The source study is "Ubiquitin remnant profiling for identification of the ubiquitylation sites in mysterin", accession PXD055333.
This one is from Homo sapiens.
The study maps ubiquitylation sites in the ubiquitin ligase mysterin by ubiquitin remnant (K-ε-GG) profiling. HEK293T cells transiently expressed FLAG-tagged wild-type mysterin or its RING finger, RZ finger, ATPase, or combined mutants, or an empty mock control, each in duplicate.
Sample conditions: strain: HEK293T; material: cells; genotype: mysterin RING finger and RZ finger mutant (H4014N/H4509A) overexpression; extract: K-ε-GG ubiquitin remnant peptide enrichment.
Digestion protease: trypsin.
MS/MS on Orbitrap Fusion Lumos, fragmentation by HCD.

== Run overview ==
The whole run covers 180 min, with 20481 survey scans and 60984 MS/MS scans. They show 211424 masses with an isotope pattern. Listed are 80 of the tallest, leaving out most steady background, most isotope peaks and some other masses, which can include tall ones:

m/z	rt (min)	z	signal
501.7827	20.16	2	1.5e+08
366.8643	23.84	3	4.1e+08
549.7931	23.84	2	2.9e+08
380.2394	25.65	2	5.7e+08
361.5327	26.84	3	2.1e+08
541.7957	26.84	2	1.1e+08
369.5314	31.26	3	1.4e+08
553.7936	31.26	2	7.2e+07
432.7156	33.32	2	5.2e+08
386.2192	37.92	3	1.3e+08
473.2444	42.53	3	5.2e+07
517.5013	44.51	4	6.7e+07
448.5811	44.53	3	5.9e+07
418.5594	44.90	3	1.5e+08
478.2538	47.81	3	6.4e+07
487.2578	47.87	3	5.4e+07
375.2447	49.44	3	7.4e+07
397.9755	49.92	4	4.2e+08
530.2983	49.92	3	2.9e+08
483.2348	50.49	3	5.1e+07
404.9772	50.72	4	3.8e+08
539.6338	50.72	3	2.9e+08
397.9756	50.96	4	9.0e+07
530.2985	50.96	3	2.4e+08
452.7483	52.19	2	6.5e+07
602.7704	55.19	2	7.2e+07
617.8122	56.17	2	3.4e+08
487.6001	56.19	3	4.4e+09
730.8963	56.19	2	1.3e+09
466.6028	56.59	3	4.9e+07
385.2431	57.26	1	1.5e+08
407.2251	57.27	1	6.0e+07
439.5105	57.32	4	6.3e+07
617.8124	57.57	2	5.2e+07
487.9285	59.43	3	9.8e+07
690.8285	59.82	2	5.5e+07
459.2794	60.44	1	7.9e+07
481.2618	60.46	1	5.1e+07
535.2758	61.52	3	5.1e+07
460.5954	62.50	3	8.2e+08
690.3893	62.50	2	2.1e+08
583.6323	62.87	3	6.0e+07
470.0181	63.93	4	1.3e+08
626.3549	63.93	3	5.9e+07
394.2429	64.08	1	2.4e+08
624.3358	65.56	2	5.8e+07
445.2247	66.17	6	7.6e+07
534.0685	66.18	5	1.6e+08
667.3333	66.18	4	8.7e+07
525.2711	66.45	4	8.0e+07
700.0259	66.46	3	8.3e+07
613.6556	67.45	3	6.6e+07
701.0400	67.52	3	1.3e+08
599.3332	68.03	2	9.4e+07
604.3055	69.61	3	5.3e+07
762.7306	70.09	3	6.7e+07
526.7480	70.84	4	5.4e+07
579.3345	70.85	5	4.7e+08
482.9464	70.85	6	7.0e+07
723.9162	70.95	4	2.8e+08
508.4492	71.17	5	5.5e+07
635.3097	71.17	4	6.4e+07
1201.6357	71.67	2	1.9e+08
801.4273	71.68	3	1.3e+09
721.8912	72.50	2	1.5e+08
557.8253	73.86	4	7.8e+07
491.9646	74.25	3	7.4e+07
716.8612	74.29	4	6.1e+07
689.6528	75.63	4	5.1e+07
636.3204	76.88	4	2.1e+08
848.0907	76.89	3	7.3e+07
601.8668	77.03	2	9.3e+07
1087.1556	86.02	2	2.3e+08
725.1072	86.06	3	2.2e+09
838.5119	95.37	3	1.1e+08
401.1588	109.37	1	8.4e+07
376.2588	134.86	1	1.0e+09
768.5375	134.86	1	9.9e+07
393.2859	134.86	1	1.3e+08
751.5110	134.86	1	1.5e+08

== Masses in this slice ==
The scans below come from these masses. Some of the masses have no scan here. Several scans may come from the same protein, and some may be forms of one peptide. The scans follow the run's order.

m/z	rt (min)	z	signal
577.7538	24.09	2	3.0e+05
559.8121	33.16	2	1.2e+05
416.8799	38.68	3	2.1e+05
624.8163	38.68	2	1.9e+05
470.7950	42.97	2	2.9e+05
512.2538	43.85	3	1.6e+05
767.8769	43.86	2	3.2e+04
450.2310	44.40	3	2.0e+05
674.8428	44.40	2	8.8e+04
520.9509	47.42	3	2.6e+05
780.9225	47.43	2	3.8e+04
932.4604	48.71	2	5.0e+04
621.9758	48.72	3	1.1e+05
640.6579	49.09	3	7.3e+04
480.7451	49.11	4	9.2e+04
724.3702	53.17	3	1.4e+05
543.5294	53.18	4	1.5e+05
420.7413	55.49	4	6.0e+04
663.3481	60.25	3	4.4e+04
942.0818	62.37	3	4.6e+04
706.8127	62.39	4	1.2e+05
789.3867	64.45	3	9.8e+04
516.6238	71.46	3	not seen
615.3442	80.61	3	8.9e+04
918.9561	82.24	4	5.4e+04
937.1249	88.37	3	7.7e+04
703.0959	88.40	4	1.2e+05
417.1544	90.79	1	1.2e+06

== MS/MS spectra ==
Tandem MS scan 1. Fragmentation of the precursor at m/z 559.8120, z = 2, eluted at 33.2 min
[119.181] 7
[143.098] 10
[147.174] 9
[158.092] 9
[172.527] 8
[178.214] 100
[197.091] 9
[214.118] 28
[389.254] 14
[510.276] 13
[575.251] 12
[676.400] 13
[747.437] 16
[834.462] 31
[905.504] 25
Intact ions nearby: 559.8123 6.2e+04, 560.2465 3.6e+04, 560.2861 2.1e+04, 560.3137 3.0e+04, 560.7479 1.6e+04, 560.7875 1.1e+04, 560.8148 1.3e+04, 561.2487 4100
Interpretation: VNASASSLK(gg)K (prob. 75%); else VNASASSLKK(gg) (prob. 25%)
The doubt is over which residue is modified.
Protein: Fascin (FSCN1, Q16658)
Peaks accounted for under the best match: 197.091 = b2-NH3, 214.118 = b2, 389.254 = y2, 510.276 = y9(2+), 676.400 = y5, 747.437 = y6, 834.462 = y7, 905.504 = y8

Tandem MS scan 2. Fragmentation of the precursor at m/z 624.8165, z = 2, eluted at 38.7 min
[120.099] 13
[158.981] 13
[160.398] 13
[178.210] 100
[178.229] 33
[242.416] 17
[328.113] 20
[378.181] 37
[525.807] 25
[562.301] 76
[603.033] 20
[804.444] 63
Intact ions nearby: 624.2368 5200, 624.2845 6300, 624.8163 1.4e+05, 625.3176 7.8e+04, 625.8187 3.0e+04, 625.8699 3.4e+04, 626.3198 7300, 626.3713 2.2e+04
Interpretation: ESEVK(gg)ALC(cam)AK (prob. 90%)
Protein: Serine/threonine-protein phosphatase 4 catalytic subunit (PPP4C, P60510)
Peaks accounted for: 328.113 = b3-H2O, 378.181 = y3, 562.301 = y5, 804.444 = y6

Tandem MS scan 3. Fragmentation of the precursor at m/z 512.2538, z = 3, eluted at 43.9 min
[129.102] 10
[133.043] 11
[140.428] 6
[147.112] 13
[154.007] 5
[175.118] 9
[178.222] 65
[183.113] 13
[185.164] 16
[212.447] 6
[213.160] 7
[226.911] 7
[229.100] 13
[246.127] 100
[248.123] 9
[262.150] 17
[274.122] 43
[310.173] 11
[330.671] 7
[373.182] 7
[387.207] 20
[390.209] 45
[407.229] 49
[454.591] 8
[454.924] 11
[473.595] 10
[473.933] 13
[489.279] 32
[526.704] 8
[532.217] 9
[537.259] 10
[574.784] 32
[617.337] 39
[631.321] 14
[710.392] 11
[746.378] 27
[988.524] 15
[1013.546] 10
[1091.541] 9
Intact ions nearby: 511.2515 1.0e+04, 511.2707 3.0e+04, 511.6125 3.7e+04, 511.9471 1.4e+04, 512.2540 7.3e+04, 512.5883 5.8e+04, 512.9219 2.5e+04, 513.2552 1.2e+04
Interpretation: C(cam)LIC(cam)K(gg)EQVQSR (prob. 99%)
Protein: E3 ubiquitin-protein ligase MIB1 (MIB1, Q86YT6)
Peaks accounted for: 133.043 = a1, 175.118 = y1, 246.127 = a2, 262.150 = y2, 274.122 = b2, 373.182 = y3-NH3, 387.207 = b3, 390.209 = y3, 489.279 = y4, 532.217 = internal C(cam)K(gg)E, 574.784 = y8(2+), 617.337 = y5, 631.321 = y9(2+), 746.378 = y6, 988.524 = y7

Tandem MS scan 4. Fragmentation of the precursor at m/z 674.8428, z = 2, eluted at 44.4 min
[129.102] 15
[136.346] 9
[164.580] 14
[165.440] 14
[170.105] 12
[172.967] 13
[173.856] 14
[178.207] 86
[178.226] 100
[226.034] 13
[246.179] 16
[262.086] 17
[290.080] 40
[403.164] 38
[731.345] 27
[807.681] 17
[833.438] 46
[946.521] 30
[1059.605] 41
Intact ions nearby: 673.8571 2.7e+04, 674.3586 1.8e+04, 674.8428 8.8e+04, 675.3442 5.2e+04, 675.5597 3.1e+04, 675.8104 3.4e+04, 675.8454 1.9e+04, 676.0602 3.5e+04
Interpretation: C(cam)ELIK(gg)ESEVK (prob. 90%)
Protein: Serine/threonine-protein phosphatase 4 catalytic subunit (PPP4C, P60510)
Peaks accounted for: 129.102 = y1-H2O, 246.179 = y2, 262.086 = a2, 290.080 = b2, 403.164 = b3, 833.438 = y6, 946.521 = y7, 1059.605 = y8

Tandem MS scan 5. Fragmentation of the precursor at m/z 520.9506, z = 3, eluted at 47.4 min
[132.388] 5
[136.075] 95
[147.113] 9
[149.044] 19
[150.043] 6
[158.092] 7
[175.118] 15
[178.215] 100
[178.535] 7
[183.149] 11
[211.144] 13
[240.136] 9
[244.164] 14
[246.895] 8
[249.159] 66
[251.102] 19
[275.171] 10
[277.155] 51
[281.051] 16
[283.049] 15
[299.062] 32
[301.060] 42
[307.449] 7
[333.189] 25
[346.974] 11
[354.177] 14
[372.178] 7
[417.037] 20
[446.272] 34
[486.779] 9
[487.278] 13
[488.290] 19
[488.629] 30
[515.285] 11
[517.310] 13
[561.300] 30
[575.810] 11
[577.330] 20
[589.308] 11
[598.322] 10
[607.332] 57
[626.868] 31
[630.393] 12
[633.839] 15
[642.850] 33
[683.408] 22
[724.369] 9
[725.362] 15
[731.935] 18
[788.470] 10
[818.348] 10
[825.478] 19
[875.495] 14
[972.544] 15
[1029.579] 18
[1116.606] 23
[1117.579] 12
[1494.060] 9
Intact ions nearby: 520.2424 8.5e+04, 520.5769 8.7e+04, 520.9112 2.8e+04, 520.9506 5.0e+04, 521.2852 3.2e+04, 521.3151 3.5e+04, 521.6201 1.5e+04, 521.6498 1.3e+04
Interpretation: YLAPSGPSGTLK(gg)AGK (prob. 99%)
Protein: Fascin (FSCN1, Q16658)
Peaks accounted for: 136.075 = Imm-Y, 147.113 = y1, 249.159 = a2, 275.171 = y3, 277.155 = b2, 486.779 = y9(2+), 515.285 = y10(2+), 517.310 = y4, 561.300 = a6, 589.308 = b6, 598.322 = y12-H2O(2+), 607.332 = y12(2+), 630.393 = y5, 633.839 = y13-H2O(2+), 642.850 = y13(2+), 788.470 = y7, 875.495 = y8, 972.544 = y9, 1029.579 = y10, 1116.606 = y11

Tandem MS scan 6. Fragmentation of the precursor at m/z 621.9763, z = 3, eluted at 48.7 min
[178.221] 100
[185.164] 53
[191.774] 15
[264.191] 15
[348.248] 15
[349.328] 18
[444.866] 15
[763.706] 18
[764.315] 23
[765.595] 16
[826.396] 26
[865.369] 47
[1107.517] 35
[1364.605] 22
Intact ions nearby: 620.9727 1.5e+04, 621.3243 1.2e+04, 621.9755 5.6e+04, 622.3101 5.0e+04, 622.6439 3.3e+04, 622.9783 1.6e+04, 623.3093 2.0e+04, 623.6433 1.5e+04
Interpretation: VISSIEQK(gg)TMADGNEK (prob. 90%)
Protein: 14-3-3 protein eta (YWHAH, Q04917)
Peaks accounted for: 185.164 = a2, 764.315 = y7, 826.396 = y14(2+), 865.369 = y8, 1107.517 = y9, 1364.605 = y11

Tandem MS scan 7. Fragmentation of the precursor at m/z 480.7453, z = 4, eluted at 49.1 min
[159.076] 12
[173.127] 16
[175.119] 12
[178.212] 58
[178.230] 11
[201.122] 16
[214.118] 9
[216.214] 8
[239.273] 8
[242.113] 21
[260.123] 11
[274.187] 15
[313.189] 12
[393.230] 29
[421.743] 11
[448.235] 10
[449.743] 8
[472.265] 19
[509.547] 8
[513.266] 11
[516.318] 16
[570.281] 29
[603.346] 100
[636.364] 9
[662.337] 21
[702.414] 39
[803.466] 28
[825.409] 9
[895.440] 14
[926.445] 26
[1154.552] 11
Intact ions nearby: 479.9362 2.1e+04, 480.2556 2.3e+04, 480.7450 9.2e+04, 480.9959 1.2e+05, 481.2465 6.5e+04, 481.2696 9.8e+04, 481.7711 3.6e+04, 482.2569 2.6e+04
Interpretation: MNRPAPVEVTYK(gg)NMR (prob. 99%)
Protein: Protein tyrosine phosphatase type IVA 1 (PTP4A1, Q93096)
Peaks accounted for: 175.119 = y1, 448.235 = b8(2+), 513.266 = y7(2+), 570.281 = b5, 662.337 = y4, 825.409 = y5, 895.440 = b8, 926.445 = y6, 1154.552 = y8

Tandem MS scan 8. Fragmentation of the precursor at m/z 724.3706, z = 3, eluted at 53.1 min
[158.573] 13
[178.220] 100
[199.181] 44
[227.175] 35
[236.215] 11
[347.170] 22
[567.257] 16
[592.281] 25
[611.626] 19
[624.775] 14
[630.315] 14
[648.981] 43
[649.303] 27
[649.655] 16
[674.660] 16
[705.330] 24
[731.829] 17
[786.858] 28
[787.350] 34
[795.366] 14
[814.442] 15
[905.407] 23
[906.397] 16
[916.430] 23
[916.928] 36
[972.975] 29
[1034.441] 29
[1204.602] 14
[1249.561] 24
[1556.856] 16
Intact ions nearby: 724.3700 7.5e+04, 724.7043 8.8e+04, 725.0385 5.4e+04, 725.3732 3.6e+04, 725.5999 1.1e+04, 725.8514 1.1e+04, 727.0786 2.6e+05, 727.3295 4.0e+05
Interpretation: LLLK(gg)QNVDVEAEDKDGDR (prob. 99%)
Protein: E3 ubiquitin-protein ligase MIB1 (MIB1, Q86YT6)
Peaks accounted for: 199.181 = a2, 227.175 = b2, 347.170 = y3, 567.257 = y10(2+), 624.775 = y11(2+), 648.981 = y16(3+), 705.330 = y6, 786.858 = y14-NH3(2+), 795.366 = y14(2+), 905.407 = y8, 916.430 = y15(2+), 916.928 = y15(2+)+i, 972.975 = y16(2+), 1034.441 = y9

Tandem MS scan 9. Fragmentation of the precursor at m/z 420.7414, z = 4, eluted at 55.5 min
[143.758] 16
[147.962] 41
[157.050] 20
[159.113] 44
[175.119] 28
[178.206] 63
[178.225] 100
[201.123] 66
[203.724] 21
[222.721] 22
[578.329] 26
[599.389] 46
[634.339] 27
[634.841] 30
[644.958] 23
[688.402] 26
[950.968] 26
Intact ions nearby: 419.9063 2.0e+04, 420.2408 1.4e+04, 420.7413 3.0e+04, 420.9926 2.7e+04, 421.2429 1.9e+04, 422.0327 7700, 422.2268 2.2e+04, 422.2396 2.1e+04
Interpretation: unknown

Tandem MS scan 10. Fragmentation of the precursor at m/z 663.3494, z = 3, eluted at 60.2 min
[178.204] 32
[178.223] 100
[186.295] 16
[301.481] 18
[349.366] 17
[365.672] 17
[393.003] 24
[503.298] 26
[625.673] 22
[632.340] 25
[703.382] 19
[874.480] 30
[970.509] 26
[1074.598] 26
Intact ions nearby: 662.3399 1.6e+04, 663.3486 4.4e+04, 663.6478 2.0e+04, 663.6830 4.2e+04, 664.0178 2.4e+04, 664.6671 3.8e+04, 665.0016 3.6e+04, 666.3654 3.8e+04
Interpretation: RSWQENISLK(gg)ELQSR (prob. 90%)
Protein: DNA-binding protein SMUBP-2 (IGHMBP2, P38935)
Peaks accounted for: 503.298 = y4, 632.340 = y5, 874.480 = y6, 1074.598 = y8

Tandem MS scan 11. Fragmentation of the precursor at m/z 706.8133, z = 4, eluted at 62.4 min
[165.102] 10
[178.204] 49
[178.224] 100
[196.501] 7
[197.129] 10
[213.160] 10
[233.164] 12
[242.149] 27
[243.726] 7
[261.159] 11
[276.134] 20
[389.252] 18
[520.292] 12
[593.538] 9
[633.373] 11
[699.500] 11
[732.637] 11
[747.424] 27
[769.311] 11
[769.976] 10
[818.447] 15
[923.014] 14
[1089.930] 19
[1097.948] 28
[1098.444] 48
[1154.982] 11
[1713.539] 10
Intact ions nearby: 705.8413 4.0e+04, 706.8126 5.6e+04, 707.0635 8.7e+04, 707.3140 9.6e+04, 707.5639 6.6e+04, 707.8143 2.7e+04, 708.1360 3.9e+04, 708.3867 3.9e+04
Interpretation: AAVLFQPC(cam)GHMC(cam)AC(cam)ENC(cam)ANLMK(gg)K (prob. 85%); else something else (prob. 15%)
Protein: E3 ubiquitin-protein ligase MIB1 (MIB1, Q86YT6)
Peaks accounted for: 242.149 = b3, 389.252 = y2, 520.292 = y3, 633.373 = y4, 747.424 = y5, 818.447 = y6, 1097.948 = y17(2+), 1098.444 = y17(2+)+i

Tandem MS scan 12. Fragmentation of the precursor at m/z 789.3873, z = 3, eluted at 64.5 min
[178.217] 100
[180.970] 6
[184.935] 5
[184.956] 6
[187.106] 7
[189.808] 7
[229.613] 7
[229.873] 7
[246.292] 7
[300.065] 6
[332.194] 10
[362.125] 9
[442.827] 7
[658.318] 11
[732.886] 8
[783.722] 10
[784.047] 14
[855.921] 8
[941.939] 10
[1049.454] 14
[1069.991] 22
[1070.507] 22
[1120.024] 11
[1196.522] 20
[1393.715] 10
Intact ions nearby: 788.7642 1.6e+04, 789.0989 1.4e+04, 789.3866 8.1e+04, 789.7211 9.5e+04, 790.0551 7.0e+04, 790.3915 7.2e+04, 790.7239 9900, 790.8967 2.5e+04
Interpretation: KVEQWKEK(gg)FFEDYYGQK (prob. 50%); else KVEQWK(gg)EKFFEDYYGQK (prob. 40%); else something else (prob. 10%)
The doubt is over which residue is modified.
Protein: Polycomb group protein ASXL1 (ASXL1, Q8IXJ9)
Peaks accounted for under the best match: 332.194 = y3, 658.318 = y5, 732.886 = b10(2+), 1049.454 = y8, 1069.991 = y15(2+), 1196.522 = y9

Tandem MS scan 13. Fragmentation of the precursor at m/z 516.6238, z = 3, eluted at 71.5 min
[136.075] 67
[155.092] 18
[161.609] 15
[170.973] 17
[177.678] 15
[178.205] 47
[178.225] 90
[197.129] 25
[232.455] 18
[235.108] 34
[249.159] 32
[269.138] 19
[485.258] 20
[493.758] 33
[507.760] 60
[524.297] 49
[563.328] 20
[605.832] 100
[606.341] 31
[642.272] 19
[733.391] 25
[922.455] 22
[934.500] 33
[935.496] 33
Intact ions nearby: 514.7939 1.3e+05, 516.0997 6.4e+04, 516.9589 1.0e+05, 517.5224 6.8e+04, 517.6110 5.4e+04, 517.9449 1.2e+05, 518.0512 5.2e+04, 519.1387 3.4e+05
Interpretation: (pyro)-QLLYLEK(gg)YRPK (prob. 75%); else (pyro)-QLLYLEKYRPK(gg) (prob. 15%)
The doubt is over which residue is modified.
Protein: Protein tyrosine phosphatase type IVA 1 (PTP4A1, Q93096) (or a close relative)
Peaks accounted for under the best match: 136.075 = Imm-Y, 197.129 = a2, 524.297 = y7(2+), 563.328 = y4, 605.832 = y8(2+), 934.500 = y6, 935.496 = y6+i

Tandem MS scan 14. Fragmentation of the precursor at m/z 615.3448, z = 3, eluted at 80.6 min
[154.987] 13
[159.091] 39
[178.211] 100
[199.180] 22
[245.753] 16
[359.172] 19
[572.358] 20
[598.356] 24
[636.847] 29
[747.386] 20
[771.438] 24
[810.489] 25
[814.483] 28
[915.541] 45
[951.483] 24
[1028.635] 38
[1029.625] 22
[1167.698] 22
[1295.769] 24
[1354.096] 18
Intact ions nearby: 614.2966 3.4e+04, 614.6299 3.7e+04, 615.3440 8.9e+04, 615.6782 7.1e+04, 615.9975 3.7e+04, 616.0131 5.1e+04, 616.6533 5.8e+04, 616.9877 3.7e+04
Interpretation: WTFNPAVLTK(gg)ANIVR (prob. 90%)
Protein: E3 ubiquitin-protein ligase MIB1 (MIB1, Q86YT6)
Peaks accounted for: 159.091 = Imm-W, 359.172 = internal FNP, 572.358 = y5, 636.847 = b10(2+), 814.483 = y6, 915.541 = y7, 1028.635 = y8, 1295.769 = y11

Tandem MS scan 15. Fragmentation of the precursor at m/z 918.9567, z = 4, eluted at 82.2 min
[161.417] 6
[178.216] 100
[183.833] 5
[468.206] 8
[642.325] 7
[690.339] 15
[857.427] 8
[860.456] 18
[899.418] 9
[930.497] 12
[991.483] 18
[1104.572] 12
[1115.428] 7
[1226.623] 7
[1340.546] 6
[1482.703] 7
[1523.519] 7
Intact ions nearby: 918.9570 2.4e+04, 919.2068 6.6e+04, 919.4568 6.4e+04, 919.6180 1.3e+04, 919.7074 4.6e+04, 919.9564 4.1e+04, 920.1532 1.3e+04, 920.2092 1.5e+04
Interpretation: QLQDMQDVGKVDAAWEPSK(gg)NTLIMGLGTQGAEK (prob. 40%); else QLQDMQDVGK(gg)VDAAWEPSKNTLIMGLGTQGAEK (prob. 15%); else something else (prob. 45%)
The doubt is over which residue is modified.
Protein: E3 ubiquitin-protein ligase MIB1 (MIB1, Q86YT6), if the peptide is right
Peaks accounted for under the best match: 468.206 = b4-NH3, 690.339 = y7, 860.456 = y9, 899.418 = b16-NH3(2+), 991.483 = y10, 1104.572 = y11, 1482.703 = b14-NH3

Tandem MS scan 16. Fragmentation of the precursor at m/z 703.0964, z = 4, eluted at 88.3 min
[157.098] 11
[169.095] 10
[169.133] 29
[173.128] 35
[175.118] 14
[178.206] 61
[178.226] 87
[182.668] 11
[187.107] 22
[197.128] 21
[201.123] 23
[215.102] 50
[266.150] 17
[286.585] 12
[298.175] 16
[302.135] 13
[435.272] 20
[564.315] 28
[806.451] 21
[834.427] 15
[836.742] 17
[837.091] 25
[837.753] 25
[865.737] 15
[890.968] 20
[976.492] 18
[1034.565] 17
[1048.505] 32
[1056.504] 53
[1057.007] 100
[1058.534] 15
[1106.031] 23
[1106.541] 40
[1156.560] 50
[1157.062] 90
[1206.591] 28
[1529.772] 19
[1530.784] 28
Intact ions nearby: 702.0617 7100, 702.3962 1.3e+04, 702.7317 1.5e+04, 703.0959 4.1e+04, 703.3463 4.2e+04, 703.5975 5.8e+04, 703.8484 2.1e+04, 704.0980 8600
Interpretation: VDSPVTVC(cam)GDIHGQFYDLK(gg)ELFR (prob. 99%)
Protein: Serine/threonine-protein phosphatase 4 catalytic subunit (PPP4C, P60510)
Peaks accounted for: 175.118 = y1, 187.107 = a2, 215.102 = b2, 298.175 = internal PVT, 302.135 = b3, 435.272 = y3, 564.315 = y4, 806.451 = y5, 836.742 = y20(3+), 976.492 = y15(2+), 1034.565 = y7, 1056.504 = y16(2+), 1057.007 = y16(2+)+i, 1106.031 = y17(2+), 1106.541 = y17(2+)+i, 1156.560 = y18(2+), 1157.062 = y18(2+)+i, 1529.772 = y11, 1530.784 = y11+i

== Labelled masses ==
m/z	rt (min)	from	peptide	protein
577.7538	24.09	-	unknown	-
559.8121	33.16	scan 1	VNASASSLK(gg)K (site uncertain)	FSCN1
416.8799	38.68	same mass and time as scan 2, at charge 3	ESEVK(gg)ALC(cam)AK	PPP4C
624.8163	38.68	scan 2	ESEVK(gg)ALC(cam)AK	PPP4C
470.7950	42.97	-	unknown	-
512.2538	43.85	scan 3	C(cam)LIC(cam)K(gg)EQVQSR	MIB1
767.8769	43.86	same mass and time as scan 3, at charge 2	C(cam)LIC(cam)K(gg)EQVQSR	MIB1
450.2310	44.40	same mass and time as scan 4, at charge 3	C(cam)ELIK(gg)ESEVK	PPP4C
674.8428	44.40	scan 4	C(cam)ELIK(gg)ESEVK	PPP4C
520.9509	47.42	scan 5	YLAPSGPSGTLK(gg)AGK	FSCN1
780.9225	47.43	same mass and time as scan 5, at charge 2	YLAPSGPSGTLK(gg)AGK	FSCN1
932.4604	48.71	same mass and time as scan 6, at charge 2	VISSIEQK(gg)TMADGNEK	YWHAH
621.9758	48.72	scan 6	VISSIEQK(gg)TMADGNEK	YWHAH
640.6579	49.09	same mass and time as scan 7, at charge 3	MNRPAPVEVTYK(gg)NMR	PTP4A1
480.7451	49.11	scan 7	MNRPAPVEVTYK(gg)NMR	PTP4A1
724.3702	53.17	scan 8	LLLK(gg)QNVDVEAEDKDGDR	MIB1
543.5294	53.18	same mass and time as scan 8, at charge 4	LLLK(gg)QNVDVEAEDKDGDR	MIB1
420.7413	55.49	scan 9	unknown	-
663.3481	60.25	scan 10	RSWQENISLK(gg)ELQSR	IGHMBP2
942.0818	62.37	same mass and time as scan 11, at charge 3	AAVLFQPC(cam)GHMC(cam)AC(cam)ENC(cam)ANLMK(gg)K	MIB1
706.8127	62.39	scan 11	AAVLFQPC(cam)GHMC(cam)AC(cam)ENC(cam)ANLMK(gg)K	MIB1
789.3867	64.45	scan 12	KVEQWKEK(gg)FFEDYYGQK (site uncertain)	ASXL1
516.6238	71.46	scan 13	(pyro)-QLLYLEK(gg)YRPK (site uncertain)	PTP4A1 (or a close relative)
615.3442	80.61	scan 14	WTFNPAVLTK(gg)ANIVR	MIB1
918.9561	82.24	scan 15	QLQDMQDVGKVDAAWEPSK(gg)NTLIMGLGTQGAEK (only a guess)	MIB1, if the peptide is right
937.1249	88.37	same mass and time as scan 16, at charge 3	VDSPVTVC(cam)GDIHGQFYDLK(gg)ELFR	PPP4C
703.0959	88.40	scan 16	VDSPVTVC(cam)GDIHGQFYDLK(gg)ELFR	PPP4C
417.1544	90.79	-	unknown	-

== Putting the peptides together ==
- Scans 1 and 5: 2 peptides of Fascin (FSCN1, Q16658). These scans cover residues 33-42 and 230-244 of its 493 residues.
- Scans 2, 4 and 16: 3 peptides of Serine/threonine-protein phosphatase 4 catalytic subunit (PPP4C, P60510). These scans cover residues 17-31 and 45-67 of its 307 residues.
- Scans 3, 8, 11 and 14: 4 peptides of E3 ubiquitin-protein ligase MIB1 (MIB1, Q86YT6). These scans cover residues 304-318, 482-499, 850-860 and 874-896 of its 1006 residues. Scan 15 may belong here too.
- Scans 7 and 13: 2 peptides of Protein tyrosine phosphatase type IVA 1 (PTP4A1, Q93096). These scans cover residues 4-18 and 145-155 of its 173 residues. 1 of the peptides could also come from a close relative.